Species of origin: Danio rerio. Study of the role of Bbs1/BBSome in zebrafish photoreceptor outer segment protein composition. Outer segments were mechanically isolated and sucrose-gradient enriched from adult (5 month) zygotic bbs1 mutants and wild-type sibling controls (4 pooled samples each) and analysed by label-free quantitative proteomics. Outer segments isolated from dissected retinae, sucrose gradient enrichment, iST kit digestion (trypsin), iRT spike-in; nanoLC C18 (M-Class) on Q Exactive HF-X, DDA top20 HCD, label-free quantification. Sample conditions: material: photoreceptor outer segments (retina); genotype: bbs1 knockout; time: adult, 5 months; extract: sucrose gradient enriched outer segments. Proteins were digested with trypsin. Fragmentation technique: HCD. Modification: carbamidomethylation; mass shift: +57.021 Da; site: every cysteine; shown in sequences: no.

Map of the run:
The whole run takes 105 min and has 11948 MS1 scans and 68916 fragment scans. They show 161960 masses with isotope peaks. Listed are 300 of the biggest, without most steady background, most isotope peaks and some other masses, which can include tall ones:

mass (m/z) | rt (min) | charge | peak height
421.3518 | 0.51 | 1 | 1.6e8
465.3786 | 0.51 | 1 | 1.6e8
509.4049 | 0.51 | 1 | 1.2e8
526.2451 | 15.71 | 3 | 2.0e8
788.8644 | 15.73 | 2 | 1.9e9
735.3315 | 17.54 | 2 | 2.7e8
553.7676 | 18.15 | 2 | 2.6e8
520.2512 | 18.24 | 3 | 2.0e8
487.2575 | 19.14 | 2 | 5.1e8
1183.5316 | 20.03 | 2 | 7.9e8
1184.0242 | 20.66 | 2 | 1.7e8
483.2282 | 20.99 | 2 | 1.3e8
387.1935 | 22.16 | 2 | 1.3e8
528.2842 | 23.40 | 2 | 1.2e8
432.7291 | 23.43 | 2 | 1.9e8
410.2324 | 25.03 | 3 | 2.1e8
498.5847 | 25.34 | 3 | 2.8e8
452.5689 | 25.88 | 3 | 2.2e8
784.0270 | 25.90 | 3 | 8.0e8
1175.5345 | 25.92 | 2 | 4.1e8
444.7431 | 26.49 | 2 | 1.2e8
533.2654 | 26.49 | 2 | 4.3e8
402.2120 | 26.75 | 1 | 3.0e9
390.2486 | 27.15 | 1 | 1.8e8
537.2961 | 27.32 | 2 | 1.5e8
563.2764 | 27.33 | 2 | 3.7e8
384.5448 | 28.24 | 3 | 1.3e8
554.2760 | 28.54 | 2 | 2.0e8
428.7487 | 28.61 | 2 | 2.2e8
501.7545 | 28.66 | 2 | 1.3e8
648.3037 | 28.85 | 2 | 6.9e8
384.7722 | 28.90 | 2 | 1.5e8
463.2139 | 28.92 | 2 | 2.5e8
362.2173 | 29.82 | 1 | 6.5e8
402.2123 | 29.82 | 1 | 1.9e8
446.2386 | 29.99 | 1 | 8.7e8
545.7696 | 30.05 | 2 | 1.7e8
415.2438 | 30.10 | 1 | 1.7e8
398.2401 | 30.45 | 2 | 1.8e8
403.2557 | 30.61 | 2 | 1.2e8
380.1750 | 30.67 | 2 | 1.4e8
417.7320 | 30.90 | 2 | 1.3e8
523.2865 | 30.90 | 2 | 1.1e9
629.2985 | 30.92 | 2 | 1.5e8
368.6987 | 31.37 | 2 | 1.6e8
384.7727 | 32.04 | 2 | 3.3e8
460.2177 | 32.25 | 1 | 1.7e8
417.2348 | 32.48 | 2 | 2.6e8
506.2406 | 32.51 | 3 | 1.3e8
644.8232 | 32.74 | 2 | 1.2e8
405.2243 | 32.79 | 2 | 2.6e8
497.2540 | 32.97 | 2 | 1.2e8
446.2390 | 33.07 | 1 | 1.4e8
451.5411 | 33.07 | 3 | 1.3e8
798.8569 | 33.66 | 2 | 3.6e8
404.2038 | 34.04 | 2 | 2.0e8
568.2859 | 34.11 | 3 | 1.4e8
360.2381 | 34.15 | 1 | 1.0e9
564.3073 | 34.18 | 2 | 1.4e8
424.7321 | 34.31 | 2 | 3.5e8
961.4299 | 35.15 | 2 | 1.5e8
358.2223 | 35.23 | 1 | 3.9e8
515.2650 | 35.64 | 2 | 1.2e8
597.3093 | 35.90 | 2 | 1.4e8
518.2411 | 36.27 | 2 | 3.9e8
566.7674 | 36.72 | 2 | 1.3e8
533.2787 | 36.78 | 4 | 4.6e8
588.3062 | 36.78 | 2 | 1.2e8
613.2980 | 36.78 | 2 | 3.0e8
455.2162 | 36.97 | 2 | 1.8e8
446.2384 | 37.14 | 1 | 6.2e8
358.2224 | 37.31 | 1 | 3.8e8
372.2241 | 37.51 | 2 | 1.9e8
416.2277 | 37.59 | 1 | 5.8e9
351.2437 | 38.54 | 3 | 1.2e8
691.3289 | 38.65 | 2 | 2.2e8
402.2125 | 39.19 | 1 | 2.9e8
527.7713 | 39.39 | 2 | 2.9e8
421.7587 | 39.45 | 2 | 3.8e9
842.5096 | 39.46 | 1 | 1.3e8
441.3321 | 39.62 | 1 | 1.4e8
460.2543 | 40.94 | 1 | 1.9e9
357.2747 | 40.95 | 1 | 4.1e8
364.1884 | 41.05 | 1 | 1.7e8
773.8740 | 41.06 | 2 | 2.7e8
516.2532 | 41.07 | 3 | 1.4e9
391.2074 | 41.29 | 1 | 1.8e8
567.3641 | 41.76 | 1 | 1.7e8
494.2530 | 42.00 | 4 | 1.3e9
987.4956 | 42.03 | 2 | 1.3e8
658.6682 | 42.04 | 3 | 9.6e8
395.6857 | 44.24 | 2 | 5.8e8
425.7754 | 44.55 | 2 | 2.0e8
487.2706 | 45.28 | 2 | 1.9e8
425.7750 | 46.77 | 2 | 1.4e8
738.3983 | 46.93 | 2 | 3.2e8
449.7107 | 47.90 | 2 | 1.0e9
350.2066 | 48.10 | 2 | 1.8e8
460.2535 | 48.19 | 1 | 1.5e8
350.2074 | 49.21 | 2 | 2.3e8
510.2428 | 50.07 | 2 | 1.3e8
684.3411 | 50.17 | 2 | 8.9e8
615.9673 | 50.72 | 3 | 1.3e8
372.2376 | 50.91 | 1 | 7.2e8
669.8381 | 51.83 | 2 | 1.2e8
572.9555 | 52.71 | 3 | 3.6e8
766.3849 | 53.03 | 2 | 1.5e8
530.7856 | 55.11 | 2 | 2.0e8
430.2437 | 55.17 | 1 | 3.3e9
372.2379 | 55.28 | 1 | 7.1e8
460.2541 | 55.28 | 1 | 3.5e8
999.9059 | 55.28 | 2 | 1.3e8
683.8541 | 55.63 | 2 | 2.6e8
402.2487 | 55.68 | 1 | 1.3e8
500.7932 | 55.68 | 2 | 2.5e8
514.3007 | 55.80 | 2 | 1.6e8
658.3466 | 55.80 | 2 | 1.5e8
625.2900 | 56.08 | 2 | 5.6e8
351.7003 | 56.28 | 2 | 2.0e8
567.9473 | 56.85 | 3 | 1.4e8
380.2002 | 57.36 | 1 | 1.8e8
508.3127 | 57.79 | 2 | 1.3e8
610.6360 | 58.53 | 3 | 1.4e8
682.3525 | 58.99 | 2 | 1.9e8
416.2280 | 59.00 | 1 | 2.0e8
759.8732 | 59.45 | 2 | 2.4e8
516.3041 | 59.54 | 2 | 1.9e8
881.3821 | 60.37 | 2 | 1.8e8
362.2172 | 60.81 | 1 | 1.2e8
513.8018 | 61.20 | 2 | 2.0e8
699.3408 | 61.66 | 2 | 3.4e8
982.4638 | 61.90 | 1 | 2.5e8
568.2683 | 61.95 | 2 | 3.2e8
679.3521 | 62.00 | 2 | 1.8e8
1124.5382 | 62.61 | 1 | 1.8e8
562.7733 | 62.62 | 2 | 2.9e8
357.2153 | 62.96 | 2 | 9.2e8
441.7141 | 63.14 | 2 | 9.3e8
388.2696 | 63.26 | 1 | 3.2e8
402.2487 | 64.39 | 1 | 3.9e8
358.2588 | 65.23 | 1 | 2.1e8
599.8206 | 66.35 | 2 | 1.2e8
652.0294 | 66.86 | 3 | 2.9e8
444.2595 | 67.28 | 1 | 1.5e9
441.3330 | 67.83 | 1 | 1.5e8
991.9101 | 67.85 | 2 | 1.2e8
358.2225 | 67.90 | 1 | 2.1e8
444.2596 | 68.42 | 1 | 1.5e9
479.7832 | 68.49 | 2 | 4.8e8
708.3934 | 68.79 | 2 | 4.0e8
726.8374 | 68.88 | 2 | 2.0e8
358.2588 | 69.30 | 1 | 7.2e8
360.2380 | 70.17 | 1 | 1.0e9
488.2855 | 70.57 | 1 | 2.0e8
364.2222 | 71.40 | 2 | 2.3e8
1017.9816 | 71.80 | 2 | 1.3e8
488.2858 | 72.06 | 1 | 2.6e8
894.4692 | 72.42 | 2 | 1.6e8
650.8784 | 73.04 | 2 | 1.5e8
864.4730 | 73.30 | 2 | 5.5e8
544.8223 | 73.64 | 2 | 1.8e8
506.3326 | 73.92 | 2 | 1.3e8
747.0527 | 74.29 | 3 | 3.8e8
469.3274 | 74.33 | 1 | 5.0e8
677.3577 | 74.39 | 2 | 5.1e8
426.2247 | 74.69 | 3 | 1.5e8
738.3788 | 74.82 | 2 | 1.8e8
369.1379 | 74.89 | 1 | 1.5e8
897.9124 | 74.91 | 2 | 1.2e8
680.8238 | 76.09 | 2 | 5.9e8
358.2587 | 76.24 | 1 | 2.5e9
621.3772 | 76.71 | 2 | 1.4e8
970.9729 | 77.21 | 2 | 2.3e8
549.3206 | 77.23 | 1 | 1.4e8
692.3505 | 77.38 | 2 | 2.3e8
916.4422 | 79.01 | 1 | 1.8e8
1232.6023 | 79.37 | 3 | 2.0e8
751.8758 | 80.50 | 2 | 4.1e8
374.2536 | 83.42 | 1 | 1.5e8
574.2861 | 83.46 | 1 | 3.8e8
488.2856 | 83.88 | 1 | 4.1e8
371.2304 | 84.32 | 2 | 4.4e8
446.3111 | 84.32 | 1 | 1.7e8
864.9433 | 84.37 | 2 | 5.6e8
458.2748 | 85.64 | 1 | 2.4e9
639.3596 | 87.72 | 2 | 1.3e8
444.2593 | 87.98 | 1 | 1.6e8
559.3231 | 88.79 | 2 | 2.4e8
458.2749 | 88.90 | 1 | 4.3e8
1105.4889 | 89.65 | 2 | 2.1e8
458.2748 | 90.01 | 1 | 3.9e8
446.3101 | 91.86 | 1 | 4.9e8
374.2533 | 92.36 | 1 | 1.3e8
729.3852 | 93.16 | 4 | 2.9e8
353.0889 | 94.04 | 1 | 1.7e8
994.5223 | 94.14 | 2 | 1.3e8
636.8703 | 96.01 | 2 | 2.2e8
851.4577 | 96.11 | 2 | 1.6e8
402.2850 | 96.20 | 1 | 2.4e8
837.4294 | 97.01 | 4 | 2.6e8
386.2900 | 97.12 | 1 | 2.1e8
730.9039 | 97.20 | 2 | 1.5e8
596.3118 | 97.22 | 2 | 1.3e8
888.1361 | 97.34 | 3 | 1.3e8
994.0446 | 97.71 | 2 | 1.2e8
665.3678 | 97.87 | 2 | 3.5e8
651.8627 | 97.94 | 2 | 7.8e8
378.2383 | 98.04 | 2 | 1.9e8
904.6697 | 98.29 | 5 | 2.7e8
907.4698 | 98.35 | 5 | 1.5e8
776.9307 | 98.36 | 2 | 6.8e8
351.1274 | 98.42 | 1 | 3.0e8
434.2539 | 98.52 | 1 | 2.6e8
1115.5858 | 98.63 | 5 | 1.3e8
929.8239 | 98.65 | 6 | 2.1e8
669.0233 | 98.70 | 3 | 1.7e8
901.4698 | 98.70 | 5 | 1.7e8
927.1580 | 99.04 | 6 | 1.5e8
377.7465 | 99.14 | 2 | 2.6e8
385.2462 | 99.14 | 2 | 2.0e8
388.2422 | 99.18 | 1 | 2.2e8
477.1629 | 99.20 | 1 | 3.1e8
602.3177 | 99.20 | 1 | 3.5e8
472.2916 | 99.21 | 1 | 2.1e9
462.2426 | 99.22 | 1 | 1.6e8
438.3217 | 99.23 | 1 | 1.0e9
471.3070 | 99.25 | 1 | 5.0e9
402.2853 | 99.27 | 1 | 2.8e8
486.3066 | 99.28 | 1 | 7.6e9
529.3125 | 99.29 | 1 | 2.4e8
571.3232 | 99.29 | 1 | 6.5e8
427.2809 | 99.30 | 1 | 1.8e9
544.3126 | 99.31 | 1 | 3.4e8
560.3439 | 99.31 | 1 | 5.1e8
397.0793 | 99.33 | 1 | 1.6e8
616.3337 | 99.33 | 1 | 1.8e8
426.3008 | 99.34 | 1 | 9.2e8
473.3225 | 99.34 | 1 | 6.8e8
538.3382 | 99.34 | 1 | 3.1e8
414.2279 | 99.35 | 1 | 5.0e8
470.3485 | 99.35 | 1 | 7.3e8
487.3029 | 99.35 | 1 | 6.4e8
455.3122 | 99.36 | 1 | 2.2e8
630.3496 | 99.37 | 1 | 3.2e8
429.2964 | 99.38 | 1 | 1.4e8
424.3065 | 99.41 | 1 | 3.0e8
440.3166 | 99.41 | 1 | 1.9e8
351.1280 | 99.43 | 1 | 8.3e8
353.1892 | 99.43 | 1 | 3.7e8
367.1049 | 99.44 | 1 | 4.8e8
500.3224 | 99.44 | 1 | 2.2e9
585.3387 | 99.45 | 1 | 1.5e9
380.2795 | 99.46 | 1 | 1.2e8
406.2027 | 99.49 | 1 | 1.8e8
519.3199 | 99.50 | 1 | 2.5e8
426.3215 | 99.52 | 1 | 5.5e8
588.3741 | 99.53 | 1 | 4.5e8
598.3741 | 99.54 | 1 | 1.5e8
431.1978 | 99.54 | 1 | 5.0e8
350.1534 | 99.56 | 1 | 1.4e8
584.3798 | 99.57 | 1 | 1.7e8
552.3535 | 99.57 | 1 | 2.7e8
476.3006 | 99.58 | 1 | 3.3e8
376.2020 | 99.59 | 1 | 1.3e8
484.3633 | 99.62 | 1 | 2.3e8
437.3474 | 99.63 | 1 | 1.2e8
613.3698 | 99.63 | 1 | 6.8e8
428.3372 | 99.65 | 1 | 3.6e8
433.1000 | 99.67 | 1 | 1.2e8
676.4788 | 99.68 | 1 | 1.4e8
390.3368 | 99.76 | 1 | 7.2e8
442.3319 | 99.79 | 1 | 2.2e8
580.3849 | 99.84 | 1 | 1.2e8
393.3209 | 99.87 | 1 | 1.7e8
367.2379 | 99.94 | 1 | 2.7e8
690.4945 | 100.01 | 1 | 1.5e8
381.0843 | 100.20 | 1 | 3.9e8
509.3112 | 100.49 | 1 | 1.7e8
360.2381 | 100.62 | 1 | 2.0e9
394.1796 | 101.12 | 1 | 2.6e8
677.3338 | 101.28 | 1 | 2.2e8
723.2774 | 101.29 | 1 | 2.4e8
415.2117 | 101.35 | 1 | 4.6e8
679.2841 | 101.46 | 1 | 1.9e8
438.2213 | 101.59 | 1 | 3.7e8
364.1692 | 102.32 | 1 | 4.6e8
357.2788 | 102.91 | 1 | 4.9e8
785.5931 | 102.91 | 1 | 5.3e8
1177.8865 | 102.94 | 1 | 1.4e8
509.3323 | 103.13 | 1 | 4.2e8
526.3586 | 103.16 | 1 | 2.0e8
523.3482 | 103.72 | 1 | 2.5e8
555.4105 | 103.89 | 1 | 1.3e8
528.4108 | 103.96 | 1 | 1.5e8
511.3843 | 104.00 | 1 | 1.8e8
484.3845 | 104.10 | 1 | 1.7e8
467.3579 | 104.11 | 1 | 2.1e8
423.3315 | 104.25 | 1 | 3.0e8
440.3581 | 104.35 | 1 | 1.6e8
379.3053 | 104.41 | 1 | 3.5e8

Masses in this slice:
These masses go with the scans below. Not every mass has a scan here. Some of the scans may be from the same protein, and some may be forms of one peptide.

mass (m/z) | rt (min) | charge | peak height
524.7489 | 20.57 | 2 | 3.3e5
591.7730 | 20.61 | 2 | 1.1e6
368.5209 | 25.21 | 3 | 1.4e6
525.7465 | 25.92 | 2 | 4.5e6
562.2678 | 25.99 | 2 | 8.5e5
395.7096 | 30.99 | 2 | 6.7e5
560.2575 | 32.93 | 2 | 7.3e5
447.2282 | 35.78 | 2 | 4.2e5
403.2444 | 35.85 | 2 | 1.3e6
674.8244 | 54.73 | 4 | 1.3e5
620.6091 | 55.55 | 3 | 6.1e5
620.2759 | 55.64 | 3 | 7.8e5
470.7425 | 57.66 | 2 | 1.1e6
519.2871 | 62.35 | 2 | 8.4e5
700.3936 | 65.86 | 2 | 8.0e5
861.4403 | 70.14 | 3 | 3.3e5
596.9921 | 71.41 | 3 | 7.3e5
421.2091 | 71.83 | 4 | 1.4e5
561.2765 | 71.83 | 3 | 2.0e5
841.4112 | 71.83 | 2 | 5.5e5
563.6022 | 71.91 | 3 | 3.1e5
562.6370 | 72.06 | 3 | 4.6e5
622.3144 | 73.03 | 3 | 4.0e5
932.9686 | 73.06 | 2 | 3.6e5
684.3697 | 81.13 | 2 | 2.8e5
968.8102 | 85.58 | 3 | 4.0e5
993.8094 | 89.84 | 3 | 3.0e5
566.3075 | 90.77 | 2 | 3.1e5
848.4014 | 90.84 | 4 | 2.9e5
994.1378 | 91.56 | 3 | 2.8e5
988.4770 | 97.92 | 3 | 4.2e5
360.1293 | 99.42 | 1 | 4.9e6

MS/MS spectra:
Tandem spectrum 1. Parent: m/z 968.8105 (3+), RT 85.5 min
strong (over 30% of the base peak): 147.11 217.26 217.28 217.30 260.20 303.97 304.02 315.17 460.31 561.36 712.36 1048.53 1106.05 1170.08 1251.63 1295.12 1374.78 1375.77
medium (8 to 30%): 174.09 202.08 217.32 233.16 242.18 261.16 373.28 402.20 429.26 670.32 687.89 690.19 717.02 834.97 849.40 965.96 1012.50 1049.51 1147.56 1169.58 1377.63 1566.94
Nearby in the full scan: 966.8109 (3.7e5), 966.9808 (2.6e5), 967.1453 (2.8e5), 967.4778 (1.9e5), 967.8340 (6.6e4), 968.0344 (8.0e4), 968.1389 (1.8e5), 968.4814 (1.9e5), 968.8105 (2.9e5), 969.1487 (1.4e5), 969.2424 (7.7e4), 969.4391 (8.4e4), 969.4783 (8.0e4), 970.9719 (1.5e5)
Explained peaks:
y1	147.11
y2	260.20
y13	1374.78
y13(2+)	687.89
y23(2+)	1169.58
b2	202.08
b3	315.17
b4	402.20
a2	174.09
y23(2+)+i	1170.08
y13+i	1375.77
Putative peptide: NSLSYGADAGGGWYEPAPGVRPPDLDLK as its M+2 isotope
Probability: 0.90
Source protein: C-terminal-binding protein 2 (ctbp2a, A0AB32T658)

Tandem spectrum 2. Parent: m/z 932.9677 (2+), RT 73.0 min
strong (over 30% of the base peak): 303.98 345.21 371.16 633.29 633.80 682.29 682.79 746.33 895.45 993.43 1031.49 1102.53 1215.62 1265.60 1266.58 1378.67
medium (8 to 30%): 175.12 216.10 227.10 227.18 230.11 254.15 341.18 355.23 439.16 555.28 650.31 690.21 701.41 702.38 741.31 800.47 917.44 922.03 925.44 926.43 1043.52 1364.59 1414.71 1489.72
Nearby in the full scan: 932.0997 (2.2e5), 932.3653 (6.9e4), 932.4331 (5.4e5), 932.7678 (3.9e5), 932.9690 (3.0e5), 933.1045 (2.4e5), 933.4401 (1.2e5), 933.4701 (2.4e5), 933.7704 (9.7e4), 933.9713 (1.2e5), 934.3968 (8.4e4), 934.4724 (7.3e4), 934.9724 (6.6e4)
Explained peaks:
y3	345.21
y8	917.44
y9	1031.49
y10	1102.53
y11	1215.62
y12	1378.67
b6	650.31
y13-NH3	1489.72
b3-H2O	254.15
b4-H2O	341.18
b6-NH3	633.29
Putative peptide: ASLSQYLANSQDELPTK
Probability: 0.90
Source protein: Acyl-CoA thioesterase 9 (acot9.1, Q503Q9)

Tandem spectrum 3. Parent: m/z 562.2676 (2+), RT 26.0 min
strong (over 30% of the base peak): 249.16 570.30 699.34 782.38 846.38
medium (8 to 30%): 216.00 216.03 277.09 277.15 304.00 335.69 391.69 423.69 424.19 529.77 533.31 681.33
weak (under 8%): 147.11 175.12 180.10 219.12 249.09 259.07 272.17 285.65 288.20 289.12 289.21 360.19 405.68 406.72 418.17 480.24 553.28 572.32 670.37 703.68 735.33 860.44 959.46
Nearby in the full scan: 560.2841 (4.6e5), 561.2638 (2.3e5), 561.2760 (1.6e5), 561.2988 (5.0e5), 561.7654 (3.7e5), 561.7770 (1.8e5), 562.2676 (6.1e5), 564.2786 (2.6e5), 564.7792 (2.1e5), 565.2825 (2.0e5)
Explained peaks:
y1	175.12
y2	272.17
y5	570.30
y5(2+)	285.65
y6	699.34
y7	846.38
y7(2+)	423.69
y8	959.46
y8(2+)	480.24
b2	277.15
b3	424.19
y5-NH3	553.28
y6-H2O	681.33
y7-CH4SO	782.38
y7-CH4SO(2+)	391.69
b3-CH4SO	360.19
a2	249.16
p-CH4SO(2+)	529.77
int(M[Oxidation]E-CO)	249.09
int(M[Oxidation]E-H2O)	259.07
int(M[Oxidation]E)	277.09
Putative peptide: YIM[Oxidation]EPNSPR as its M+1 isotope
Probability: 0.99
Source protein: C-terminal-binding protein 2 (ctbp2a, A0AB32T658)

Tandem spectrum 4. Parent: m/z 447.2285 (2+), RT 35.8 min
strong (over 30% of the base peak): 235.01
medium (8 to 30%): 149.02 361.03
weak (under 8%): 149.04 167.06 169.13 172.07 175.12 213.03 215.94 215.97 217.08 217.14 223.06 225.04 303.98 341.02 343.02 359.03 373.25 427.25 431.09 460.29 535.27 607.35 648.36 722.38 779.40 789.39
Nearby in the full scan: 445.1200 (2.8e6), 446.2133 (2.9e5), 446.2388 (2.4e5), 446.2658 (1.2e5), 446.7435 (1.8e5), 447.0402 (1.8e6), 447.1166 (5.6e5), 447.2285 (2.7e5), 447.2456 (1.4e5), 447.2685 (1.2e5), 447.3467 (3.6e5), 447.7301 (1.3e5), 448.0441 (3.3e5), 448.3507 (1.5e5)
Explained peaks:
y1	175.12
y3	373.25
y4	460.29
y5	607.35
y6	722.38
y7	779.40
b2	172.07
Putative peptide: NGDFSVVR
Probability: 0.90
Source protein: Natriuretic peptide receptor 3 (npr3, A0A2R8RSJ1)

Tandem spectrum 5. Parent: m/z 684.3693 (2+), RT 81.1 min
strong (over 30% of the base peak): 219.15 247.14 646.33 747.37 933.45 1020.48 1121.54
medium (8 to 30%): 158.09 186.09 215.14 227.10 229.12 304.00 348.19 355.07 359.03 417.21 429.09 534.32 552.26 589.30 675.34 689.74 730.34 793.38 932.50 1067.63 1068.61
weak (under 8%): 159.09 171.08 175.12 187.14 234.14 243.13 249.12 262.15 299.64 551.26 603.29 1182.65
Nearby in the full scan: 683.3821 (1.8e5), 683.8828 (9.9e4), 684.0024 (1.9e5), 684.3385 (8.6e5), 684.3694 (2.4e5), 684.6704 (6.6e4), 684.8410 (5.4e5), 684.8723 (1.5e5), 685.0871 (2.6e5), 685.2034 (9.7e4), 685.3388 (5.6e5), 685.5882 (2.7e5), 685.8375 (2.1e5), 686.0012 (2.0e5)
Explained peaks:
y9	1067.63
y9(2+)	534.32
y10	1182.65
b2	186.09
a2	158.09
Putative peptide: NADPEFLALLHK
Probability: 0.60
Source protein: C-terminal-binding protein 2 (ctbp2a, A0AB32T658), if the peptide is right
Likely interfering peptide: VFTSWTGGGAAASR/2 at m/z 684.34, with y1 175.12, b2 247.14, y2 262.15, b3 348.19, y7 589.30, y8 646.33, y9 747.37, y10 933.45, y11 1020.48, y12 1121.54

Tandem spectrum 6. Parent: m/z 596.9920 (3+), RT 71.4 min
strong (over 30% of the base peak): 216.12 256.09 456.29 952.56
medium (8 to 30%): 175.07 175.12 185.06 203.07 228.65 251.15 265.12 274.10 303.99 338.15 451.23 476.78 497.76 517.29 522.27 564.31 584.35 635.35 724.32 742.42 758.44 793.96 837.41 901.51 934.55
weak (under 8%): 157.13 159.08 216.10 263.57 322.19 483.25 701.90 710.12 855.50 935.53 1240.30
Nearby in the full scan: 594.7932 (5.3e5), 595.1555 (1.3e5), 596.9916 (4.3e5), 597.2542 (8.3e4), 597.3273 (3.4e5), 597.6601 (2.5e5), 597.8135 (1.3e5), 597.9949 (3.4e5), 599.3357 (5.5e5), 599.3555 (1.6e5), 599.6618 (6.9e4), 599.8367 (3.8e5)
Explained peaks:
y1	175.12
y4	456.29
y4(2+)	228.65
y5	584.35
y7	742.42
y8	855.50
y9	952.56
y9(2+)	476.78
y14(2+)	758.44
y15(2+)	793.96
b2	203.07
b3	274.10
b7	724.32
b8	837.41
y9-H2O	934.55
y9-NH3	935.53
b2-H2O	185.06
b3-H2O	256.09
a2	175.07
int(SA)	159.08
int(HL)	251.15
int(AHL)	322.19
int(EAH)	338.15
int(IEAH)	451.23
Putative peptide: DSAIEAHLPLGTQPALR
Probability: 0.99
Source protein: Acyl-CoA thioesterase 9 (acot9.1, Q503Q9)

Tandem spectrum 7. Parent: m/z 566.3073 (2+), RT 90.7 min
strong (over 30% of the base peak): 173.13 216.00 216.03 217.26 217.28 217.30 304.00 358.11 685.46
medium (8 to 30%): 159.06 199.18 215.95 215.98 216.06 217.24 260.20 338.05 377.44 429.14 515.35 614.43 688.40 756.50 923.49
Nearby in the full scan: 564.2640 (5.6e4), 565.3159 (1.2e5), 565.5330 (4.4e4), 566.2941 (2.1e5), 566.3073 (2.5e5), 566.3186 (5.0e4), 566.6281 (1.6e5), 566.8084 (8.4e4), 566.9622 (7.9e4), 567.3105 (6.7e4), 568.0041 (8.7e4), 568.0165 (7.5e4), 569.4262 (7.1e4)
Explained peaks:
y2	260.20
y5	515.35
y6	614.43
y7	685.46
y8	756.50
b3-H2O	358.11
b4-H2O	429.14
Putative peptide: EDMAAVLAALK
Probability: 0.99
Source protein: Ribosome-recycling factor, mitochondrial isoform X1 (mrrf, A0AC58GJD1)

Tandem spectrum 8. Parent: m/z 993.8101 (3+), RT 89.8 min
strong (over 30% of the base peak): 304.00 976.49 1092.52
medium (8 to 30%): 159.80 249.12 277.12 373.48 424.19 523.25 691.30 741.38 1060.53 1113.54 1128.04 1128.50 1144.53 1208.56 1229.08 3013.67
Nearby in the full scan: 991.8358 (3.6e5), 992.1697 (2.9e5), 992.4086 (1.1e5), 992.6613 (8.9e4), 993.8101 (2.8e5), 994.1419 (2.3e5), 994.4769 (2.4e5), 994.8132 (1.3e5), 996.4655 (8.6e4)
Explained peaks:
y9	976.49
y10	1113.54
y19(2+)	1092.52
y20(2+)	1128.04
b2	277.12
b3	424.19
b4	523.25
b21(2+)	1229.08
y19-CH4SO(2+)	1060.53
a2	249.12
Putative peptide: EFFVTTAPWGVM[Oxidation]EQQVHPELNGGAYR
Probability: 0.90
Source protein: C-terminal-binding protein 2 (ctbp2a, A0AB32T658)

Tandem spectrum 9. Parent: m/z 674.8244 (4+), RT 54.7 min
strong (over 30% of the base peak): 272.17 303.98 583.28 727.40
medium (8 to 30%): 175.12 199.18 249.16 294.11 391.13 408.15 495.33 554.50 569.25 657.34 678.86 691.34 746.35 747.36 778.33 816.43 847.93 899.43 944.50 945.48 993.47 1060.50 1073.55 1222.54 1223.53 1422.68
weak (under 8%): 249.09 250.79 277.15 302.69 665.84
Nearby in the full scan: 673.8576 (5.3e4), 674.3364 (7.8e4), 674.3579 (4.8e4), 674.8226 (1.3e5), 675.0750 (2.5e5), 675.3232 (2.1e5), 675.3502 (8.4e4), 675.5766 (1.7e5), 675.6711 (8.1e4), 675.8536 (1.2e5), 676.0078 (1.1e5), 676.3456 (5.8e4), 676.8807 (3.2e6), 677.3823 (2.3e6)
Explained peaks:
y1	175.12
y2	272.17
y12(2+)	747.36
b5	583.28
b6	746.35
p(3+)	899.43
Putative peptide: REPEAYQESLYNQGYLDRPDPR
Probability: 0.90
Source protein: C-terminal-binding protein 2 (ctbp2a, A0AB32T658)

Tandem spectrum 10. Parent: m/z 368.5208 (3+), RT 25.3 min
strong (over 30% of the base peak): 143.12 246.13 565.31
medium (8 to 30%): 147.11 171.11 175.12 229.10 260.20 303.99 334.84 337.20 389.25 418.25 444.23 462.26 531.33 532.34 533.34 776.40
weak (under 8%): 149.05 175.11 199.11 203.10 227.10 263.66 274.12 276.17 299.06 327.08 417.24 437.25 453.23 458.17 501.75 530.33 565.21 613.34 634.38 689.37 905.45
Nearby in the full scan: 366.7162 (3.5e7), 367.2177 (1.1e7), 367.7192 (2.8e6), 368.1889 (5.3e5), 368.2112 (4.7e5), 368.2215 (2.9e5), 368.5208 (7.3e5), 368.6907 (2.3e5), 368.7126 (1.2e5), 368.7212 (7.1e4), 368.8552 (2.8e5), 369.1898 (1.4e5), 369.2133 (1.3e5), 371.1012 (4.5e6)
Explained peaks:
y1	175.12
y2	276.17
y3	389.25
y4(2+)	263.66
y5	613.34
y6	776.40
y7	905.45
y7(2+)	453.23
y8(2+)	501.75
y8(3+)	334.84
b2	199.11
y7-H2O(2+)	444.23
a2	171.11
Putative peptide: TPEYSHLTR
Probability: 0.99
Source protein: Natriuretic peptide receptor 3 (npr3, A0A2R8RSJ1)

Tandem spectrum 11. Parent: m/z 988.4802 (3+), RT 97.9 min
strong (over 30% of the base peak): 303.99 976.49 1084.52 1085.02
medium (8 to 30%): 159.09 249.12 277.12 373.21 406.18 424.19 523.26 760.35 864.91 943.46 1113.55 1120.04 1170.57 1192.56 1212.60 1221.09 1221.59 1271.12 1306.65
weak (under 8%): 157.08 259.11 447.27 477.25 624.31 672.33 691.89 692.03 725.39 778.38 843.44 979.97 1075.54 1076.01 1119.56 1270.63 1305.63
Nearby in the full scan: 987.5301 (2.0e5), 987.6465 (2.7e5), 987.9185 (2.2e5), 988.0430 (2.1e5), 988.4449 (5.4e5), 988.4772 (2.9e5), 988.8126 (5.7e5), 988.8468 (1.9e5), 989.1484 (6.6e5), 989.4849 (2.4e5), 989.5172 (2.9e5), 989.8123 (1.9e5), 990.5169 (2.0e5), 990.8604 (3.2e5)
Against scan 8, this peptide measures about 15.99 Da lighter. Shared peaks include scan 8's b2, b3, b4, y9 and y10. Moved by the same mass, divided by the ion's charge: scan 8's b21(2+) to 1221.09, y19(2+) to 1084.52, y20(2+) to 1120.04.
Explained peaks:
y9	976.49
y10	1113.55
y11	1212.60
y15(2+)	864.91
y19(2+)	1084.52
y20(2+)	1120.04
y21(2+)	1170.57
y23(2+)	1270.63
b2	277.12
b3	424.19
b4	523.26
b5	624.31
b21(2+)	1221.09
y19-NH3(2+)	1076.01
b2-H2O	259.11
b3-H2O	406.18
b7-H2O	778.38
a2	249.12
int(VTTA)	373.21
Imm-W	159.09
y19(2+)+i	1085.02
b21(2+)+i	1221.59
Putative peptide: EFFVTTAPWGVMEQQVHPELNGGAYR
Probability: 0.90
Source protein: C-terminal-binding protein 2 (ctbp2a, A0AB32T658)

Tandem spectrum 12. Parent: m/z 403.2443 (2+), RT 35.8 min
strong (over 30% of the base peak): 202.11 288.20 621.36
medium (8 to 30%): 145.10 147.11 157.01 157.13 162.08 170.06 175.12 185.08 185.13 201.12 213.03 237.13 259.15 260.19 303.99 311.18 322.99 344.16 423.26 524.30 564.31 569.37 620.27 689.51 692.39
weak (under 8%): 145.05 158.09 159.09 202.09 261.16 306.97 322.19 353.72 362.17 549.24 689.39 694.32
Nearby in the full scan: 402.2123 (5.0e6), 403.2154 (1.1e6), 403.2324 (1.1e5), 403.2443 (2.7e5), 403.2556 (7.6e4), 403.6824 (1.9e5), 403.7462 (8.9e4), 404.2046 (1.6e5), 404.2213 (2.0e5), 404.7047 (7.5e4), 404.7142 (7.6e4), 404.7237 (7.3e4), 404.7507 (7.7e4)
Explained peaks:
y1	147.11
y2	260.19
y3	423.26
y4	524.30
y5	621.36
y5(2+)	311.18
y6	692.39
b2	185.13
a2	157.13
int(PTY-H2O)	344.16
int(PTY)	362.17
Putative peptide: IAPTYLK
Probability: 0.99
Source protein: Natriuretic peptide receptor 3 (npr3, A0A2R8RSJ1)

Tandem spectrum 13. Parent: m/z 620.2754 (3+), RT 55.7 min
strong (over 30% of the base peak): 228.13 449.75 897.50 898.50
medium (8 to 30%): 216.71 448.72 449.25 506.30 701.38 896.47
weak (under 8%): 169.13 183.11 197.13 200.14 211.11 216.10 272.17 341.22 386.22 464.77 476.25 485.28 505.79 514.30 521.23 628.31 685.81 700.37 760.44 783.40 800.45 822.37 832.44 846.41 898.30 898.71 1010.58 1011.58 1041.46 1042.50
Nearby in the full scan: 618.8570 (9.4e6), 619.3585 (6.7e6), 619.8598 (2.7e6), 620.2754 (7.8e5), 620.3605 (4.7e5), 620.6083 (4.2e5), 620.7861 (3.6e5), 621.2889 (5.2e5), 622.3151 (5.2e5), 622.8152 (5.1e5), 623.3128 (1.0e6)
Explained peaks:
y9	1041.46
y9(2+)	521.23
y11(2+)	628.31
y12(2+)	685.81
y14(2+)	822.37
b2	216.10
Putative peptide: SQSWDTLGGNEGHWER
Probability: 0.60
Source protein: C-terminal-binding protein 2 (ctbp2a, A0AB32T658), if the peptide is right

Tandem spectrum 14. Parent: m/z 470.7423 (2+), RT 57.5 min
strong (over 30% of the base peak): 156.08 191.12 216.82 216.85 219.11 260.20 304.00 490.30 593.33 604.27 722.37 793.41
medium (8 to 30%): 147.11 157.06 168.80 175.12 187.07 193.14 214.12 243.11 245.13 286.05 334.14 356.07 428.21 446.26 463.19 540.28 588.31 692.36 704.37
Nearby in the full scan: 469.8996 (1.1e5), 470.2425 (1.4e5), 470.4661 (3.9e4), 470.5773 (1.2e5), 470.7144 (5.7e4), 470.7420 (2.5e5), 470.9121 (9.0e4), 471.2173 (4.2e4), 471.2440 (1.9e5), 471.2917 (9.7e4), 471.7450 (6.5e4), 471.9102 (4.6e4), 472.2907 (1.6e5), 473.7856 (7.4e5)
Explained peaks:
y1	147.11
y2	260.20
y4	446.26
y5	593.33
y6	722.37
y7	793.41
b2	219.11
y6-H2O	704.37
a2	191.12
int(GE)	187.07
int(EFG)	334.14
int(EFGE)	463.19
Putative peptide: FAEFGEIK
Probability: 0.99
Source protein: RNA-binding protein 8A (rbm8a, Q5D018)

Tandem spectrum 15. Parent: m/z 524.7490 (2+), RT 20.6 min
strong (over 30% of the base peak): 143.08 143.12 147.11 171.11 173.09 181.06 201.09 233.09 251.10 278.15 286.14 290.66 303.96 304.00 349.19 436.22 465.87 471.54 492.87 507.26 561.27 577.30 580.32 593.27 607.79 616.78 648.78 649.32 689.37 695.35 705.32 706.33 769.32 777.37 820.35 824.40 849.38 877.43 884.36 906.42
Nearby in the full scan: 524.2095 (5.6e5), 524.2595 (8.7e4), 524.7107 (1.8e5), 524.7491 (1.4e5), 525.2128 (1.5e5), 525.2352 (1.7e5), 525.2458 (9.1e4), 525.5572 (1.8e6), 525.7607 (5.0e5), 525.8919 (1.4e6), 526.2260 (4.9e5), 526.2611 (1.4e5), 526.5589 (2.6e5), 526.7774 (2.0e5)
Explained peaks:
y3	349.19
y5	577.30
y6	706.33
y7	777.37
y8	906.42
b2	143.08
Putative peptide: AAEAEDLSSR
Probability: 0.99
Source protein: Golgin subfamily A member 2 (golga2, A1IH00)

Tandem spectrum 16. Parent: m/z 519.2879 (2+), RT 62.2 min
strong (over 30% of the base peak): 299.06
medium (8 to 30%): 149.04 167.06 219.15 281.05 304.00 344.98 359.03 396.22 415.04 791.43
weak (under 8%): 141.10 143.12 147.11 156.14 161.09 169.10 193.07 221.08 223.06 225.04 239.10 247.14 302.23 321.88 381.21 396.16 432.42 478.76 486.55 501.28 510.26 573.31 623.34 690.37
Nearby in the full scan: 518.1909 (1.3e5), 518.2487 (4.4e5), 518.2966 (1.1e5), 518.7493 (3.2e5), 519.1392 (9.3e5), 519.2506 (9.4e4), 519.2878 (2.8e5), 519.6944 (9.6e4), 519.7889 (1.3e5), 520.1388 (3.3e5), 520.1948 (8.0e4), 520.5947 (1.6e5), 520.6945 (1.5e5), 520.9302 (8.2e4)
Explained peaks:
y1	147.11
y3	381.21
y4	510.26
y5	623.34
y7	791.43
y7(2+)	396.22
b2	247.14
a2	219.15
Putative peptide: VFPAIEYAK
Probability: 0.99
Source protein: Natriuretic peptide receptor 3 (npr3, A0A2R8RSJ1)

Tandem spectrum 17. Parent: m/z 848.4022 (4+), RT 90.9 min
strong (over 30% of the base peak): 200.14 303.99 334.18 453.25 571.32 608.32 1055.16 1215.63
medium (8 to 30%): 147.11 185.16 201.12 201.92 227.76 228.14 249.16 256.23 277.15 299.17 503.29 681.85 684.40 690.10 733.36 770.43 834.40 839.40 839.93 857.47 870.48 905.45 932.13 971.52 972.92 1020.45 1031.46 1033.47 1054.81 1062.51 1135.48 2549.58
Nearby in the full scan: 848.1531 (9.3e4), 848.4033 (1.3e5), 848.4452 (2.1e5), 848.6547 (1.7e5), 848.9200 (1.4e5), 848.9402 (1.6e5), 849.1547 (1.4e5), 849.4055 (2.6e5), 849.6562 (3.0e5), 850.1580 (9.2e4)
Explained peaks:
y1	147.11
y4	503.29
y6	733.36
y7	834.40
y8	905.45
y9	1020.45
y10	1135.48
y28(3+)	1054.81
b2	228.14
b3	299.17
b15(2+)	839.93
b8-NH3	839.40
b19-H2O(2+)	1062.51
a2	200.14
Putative peptide: NLAEILSDREEIAHSM[Oxidation]QSTLDDATDDWGIK as its M+1 isotope
Probability: 0.90
Source protein: Stomatin (stom, A0A0R4IGK4)

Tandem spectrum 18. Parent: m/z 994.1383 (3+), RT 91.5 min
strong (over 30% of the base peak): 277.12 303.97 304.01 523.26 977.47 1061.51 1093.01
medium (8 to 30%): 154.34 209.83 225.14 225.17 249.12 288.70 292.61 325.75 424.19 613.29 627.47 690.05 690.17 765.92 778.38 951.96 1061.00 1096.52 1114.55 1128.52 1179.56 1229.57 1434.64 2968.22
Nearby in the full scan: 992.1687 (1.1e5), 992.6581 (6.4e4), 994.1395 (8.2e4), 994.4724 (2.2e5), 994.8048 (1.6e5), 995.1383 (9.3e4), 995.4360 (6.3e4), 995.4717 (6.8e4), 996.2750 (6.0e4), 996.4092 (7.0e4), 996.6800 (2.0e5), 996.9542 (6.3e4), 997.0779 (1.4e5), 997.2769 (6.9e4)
Compared with scan 8, the neutral mass is about 0.98 Da heavier. Shared peaks include scan 8's b2, b3 and b4. Moved by the same mass, divided by the ion's charge: scan 8's b21(2+) to 1229.57, y9 to 977.47, y19(2+) to 1093.01, y20(2+) to 1128.52.
Explained peaks:
y9	977.47
y19(2+)	1093.01
y20(2+)	1128.52
b2	277.12
b3	424.19
b4	523.26
b21(2+)	1229.57
y10-H2O	1096.52
y19-CH4SO(2+)	1061.00
b7-H2O	778.38
b9-H2O	1061.51
a2	249.12
Putative peptide: EFFVTTAPWGVM[Oxidation]EQQVHPELN[Deamidated]GGAYR
Probability: 0.85
Source protein: C-terminal-binding protein 2 (ctbp2a, A0AB32T658)

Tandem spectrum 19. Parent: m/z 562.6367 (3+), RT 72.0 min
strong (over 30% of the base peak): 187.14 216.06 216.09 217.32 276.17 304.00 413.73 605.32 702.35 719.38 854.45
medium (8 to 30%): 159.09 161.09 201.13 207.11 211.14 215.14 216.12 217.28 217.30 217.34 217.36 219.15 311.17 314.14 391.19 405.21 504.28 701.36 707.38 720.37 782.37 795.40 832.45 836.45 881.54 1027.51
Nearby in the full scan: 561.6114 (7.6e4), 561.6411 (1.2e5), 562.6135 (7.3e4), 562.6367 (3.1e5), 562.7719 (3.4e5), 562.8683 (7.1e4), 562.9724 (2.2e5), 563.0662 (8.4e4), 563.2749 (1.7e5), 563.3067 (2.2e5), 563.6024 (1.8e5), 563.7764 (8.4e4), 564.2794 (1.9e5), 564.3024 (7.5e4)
Explained peaks:
y2	276.17
y3	391.19
y4	504.28
y5	605.32
y6	719.38
y7	832.45
b2	215.14
b6	707.38
b7	854.45
y6-H2O	701.36
y6-NH3	702.35
b7-H2O	836.45
a2	187.14
Putative peptide: TLIHNQFLNTLDTR
Probability: 0.99
Source protein: Acyl-CoA thioesterase 9 (acot9.1, Q503Q9)

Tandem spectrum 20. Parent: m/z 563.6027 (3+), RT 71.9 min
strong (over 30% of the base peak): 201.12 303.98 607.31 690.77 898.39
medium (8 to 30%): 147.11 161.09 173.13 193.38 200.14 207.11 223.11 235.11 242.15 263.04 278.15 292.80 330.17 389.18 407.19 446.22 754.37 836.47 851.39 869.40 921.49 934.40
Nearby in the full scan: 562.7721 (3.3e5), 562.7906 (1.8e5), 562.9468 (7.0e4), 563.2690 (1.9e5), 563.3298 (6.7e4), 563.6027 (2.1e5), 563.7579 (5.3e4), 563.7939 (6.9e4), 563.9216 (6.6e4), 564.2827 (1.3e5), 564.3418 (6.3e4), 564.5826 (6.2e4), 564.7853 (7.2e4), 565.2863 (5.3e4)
Explained peaks:
y1	147.11
y2	278.15
y3	407.19
y5	607.31
y7	869.40
y3-H2O	389.18
y7-H2O	851.39
a2	161.09
Putative peptide: STKPEFEDFSIEMK as its M+1 isotope
Probability: 0.90
Source protein: Natriuretic peptide receptor 3 (npr3, A0A2R8RSJ1)

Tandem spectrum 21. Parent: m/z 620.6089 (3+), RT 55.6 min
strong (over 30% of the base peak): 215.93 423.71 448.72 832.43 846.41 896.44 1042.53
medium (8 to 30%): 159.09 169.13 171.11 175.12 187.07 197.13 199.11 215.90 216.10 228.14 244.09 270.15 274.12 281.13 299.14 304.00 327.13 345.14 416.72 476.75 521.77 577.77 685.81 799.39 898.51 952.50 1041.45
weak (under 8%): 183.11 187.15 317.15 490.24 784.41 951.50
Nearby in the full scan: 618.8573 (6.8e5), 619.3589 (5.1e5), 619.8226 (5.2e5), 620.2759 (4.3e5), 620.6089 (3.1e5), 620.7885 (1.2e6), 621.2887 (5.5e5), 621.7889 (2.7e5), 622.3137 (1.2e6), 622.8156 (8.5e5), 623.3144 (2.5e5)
Explained peaks:
y1	175.12
y3	490.24
y9	1041.45
y10(2+)	577.77
y12(2+)	685.81
b2	216.10
Imm-W	159.09
Putative peptide: SQSWDTLGGNEGHWER as its M+1 isotope
Probability: 0.90
Source protein: C-terminal-binding protein 2 (ctbp2a, A0AB32T658)

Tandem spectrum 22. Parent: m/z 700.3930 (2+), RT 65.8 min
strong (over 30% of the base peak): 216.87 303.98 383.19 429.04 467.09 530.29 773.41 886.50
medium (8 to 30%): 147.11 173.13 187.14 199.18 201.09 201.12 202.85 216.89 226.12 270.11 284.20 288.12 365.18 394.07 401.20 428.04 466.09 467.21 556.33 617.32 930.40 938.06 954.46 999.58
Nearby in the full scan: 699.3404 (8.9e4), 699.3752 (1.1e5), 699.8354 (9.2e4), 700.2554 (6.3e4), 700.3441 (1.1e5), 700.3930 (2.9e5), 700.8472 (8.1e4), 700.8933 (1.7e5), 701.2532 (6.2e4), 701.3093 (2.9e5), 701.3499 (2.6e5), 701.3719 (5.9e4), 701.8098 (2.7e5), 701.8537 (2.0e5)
Explained peaks:
y1	147.11
y5	530.29
y6	617.32
y8	773.41
y9	886.50
y10	999.58
b2	201.09
b3	288.12
b4	401.20
b3-H2O	270.11
b4-H2O	383.19
int(SL-CO)	173.13
int(SL)	201.12
int(ILG)	284.20
Putative peptide: EASLILGVSPTANK
Probability: 0.99
Source protein: Mitochondrial import inner membrane translocase subunit TIM14 (dnajc19, Q6PBT7)

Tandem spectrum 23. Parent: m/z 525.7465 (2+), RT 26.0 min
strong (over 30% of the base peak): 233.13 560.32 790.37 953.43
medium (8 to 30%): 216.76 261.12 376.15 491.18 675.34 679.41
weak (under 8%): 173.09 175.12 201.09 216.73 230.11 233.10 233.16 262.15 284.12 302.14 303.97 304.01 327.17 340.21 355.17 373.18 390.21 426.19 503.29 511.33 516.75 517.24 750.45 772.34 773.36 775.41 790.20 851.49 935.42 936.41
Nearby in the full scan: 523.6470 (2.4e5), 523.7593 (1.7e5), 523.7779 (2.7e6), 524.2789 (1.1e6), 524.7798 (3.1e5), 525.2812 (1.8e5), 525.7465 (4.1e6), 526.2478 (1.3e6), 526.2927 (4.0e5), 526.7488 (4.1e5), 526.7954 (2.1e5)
Explained peaks:
y1	175.12
y2	262.15
y3	390.21
y4	503.29
y5	560.32
y6	675.34
y7	790.37
y8	953.43
b2	261.12
b3	376.15
b4	491.18
y3-NH3	373.18
y8-H2O	935.42
y8-NH3	936.41
a2	233.13
p-H2O(2+)	516.75
Putative peptide: PYDDGLQSR
Probability: 0.90
Source protein: Sodium/potassium-transporting ATPase subunit beta (atp1b4, E7F9R1)

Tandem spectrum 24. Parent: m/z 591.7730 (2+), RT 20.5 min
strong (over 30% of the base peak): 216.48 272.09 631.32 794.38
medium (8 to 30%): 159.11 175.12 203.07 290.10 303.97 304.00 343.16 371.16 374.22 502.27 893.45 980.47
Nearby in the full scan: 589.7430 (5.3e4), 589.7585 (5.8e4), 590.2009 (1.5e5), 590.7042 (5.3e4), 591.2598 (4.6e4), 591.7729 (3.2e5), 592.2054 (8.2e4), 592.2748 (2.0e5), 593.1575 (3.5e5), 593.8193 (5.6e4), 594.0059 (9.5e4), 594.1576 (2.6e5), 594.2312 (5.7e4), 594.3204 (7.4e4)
Explained peaks:
y1	175.12
y3	374.22
y4	502.27
y5	631.32
y6	794.38
y7	893.45
y8	980.47
b2	203.07
b3	290.10
b3-H2O	272.09
b4-H2O	371.16
Putative peptide: SDSVYEQQAR
Probability: 0.99
Source protein: C-terminal-binding protein 2 (ctbp2a, A0AB32T658)

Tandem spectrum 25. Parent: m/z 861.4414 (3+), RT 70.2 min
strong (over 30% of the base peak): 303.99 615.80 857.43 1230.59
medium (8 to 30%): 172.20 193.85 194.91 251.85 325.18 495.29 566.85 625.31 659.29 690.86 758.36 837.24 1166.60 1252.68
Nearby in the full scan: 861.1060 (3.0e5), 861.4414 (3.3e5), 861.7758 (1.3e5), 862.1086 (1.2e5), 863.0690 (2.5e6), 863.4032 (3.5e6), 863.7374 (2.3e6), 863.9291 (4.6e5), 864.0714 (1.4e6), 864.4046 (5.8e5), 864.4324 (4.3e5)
Explained peaks:
y11	1230.59
y11(2+)	615.80
b9	758.36
b10	857.43
int(PIGGAV)	495.29
Putative peptide: AGVSSDGALVPIGGAVPGQNM[Oxidation]NLANQK as its M+1 isotope
Probability: 0.60
Source protein: C-terminal-binding protein 2 (ctbp2a, A0AB32T658), if the peptide is right

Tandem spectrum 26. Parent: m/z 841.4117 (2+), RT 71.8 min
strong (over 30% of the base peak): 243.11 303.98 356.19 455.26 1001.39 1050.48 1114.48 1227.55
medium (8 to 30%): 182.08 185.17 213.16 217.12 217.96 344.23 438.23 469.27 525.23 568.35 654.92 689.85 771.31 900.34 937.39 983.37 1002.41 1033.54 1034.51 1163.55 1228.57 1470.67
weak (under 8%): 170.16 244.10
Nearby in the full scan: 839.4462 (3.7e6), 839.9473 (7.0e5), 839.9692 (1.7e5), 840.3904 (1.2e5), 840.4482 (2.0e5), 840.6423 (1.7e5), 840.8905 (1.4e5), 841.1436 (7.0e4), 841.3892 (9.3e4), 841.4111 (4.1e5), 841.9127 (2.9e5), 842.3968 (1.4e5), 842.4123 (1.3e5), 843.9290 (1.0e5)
Explained peaks:
y5	525.23
y7	771.31
y8	900.34
y9	1001.39
y10	1114.48
y11	1227.55
b2	213.16
b4	455.26
b5	568.35
y2-NH3	217.12
y9-CH4SO	937.39
y9-H2O	983.37
y10-CH4SO	1050.48
y11-CH4SO	1163.55
b4-NH3	438.23
a2	185.17
int(NQ)	243.11
int(INQ)	356.19
Putative peptide: VINQILTEMDGM[Oxidation]SSK
Probability: 0.95
Source protein: Transitional endoplasmic reticulum ATPase (vcp, Q7ZU99)

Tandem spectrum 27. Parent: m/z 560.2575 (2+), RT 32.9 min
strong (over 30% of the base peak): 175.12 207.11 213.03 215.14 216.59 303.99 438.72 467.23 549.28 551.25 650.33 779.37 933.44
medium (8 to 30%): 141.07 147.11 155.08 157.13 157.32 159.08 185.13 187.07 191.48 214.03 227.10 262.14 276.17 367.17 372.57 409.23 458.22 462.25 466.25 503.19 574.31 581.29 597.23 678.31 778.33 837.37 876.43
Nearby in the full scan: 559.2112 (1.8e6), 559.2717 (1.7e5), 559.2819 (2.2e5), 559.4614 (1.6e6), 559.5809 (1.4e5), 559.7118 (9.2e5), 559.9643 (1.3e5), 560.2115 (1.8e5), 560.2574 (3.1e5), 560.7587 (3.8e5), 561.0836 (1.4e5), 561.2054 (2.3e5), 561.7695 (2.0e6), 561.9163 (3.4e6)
Explained peaks:
y1	175.12
y2	276.17
y3	462.25
y4	549.28
y5	650.33
y6	779.37
y7	876.43
y7(2+)	438.72
y8	933.44
y8(2+)	467.23
b2	187.07
y8-H2O(2+)	458.22
a2	159.08
p-H2O(2+)	551.25
int(GP)	155.08
int(PE)	227.10
Putative peptide: GEGPETSWTR
Probability: 0.99
Source protein: Crabp2b protein (crabp2b, A4VCG2)

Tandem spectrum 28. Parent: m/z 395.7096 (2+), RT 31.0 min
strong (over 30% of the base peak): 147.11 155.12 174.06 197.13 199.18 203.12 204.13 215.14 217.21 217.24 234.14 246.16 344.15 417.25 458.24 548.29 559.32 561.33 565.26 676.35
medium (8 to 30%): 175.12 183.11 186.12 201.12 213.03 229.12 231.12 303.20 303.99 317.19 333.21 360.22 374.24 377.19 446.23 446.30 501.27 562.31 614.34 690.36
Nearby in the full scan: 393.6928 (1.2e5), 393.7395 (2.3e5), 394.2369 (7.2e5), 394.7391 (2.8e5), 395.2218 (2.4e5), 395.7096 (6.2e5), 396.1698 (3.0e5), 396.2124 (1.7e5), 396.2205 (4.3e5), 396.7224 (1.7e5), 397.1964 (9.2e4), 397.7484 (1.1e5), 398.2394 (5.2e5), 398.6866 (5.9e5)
Explained peaks:
y1	147.11
y2	204.13
y3	303.20
y4	360.22
y5	417.25
y6	548.29
y2-H2O	186.12
a2	215.14
Putative peptide: ELMGGVGK
Probability: 0.99
Source protein: Reactive oxygen species modulator 1 (romo1, Q6NYD1)

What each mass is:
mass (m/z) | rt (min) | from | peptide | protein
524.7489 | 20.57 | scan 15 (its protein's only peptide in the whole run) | AAEAEDLSSR | golga2 (rests on one peptide)
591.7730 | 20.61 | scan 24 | SDSVYEQQAR | ctbp2a
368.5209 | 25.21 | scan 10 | TPEYSHLTR | npr3
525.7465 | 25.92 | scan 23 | PYDDGLQSR | atp1b4
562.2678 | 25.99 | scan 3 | YIM[Oxidation]EPNSPR as its M+1 isotope | ctbp2a
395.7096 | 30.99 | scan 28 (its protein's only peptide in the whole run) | ELMGGVGK | romo1 (rests on one peptide)
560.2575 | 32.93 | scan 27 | GEGPETSWTR | crabp2b
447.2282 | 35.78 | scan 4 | NGDFSVVR | npr3
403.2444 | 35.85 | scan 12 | IAPTYLK | npr3
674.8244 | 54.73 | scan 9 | REPEAYQESLYNQGYLDRPDPR | ctbp2a
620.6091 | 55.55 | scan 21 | SQSWDTLGGNEGHWER as its M+1 isotope | ctbp2a
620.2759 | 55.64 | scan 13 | SQSWDTLGGNEGHWER (uncertain) | ctbp2a, if the peptide is right
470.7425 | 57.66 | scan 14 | FAEFGEIK | rbm8a
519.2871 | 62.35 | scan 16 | VFPAIEYAK | npr3
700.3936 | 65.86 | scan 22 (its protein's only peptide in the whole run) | EASLILGVSPTANK | dnajc19 (rests on one peptide)
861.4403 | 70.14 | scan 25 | AGVSSDGALVPIGGAVPGQNM[Oxidation]NLANQK as its M+1 isotope (uncertain) | ctbp2a, if the peptide is right
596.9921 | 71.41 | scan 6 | DSAIEAHLPLGTQPALR | acot9.1
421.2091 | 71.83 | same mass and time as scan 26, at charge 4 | VINQILTEMDGM[Oxidation]SSK | vcp
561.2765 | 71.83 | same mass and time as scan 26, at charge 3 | VINQILTEMDGM[Oxidation]SSK | vcp
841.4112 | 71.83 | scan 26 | VINQILTEMDGM[Oxidation]SSK | vcp
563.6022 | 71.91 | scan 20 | STKPEFEDFSIEMK as its M+1 isotope | npr3
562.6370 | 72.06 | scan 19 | TLIHNQFLNTLDTR | acot9.1
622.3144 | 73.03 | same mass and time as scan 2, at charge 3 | ASLSQYLANSQDELPTK | acot9.1
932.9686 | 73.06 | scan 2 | ASLSQYLANSQDELPTK | acot9.1
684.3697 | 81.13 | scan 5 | NADPEFLALLHK (uncertain) | ctbp2a, if the peptide is right
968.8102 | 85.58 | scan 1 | NSLSYGADAGGGWYEPAPGVRPPDLDLK as its M+2 isotope | ctbp2a
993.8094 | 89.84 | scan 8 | EFFVTTAPWGVM[Oxidation]EQQVHPELNGGAYR | ctbp2a
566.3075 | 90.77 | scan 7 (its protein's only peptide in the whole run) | EDMAAVLAALK | mrrf (rests on one peptide)
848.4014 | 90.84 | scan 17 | NLAEILSDREEIAHSM[Oxidation]QSTLDDATDDWGIK as its M+1 isotope | stom
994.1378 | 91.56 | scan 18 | EFFVTTAPWGVM[Oxidation]EQQVHPELN[Deamidated]GGAYR | ctbp2a
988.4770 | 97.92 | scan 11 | EFFVTTAPWGVMEQQVHPELNGGAYR | ctbp2a
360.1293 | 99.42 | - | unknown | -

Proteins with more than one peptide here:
- Scans 1, 3, 8, 9, 11, 18, 21 and 24: 6 peptides of C-terminal-binding protein 2 (ctbp2a, A0AB32T658). These scans cover residues 57-82, 88-137, 274-282 and 1156-1181 of its 1240 residues. Scans 5, 13 and 25 may belong here too.
- Scans 2, 6 and 19: 3 peptides of Acyl-CoA thioesterase 9 (acot9.1, Q503Q9). These scans cover residues 60-76, 80-96 and 254-267 of its 425 residues.
- Scans 4, 10, 12, 16 and 20: 5 peptides of Natriuretic peptide receptor 3 (npr3, A0A2R8RSJ1). These scans cover residues 47-55, 135-150, 294-307 and 383-390 of its 503 residues.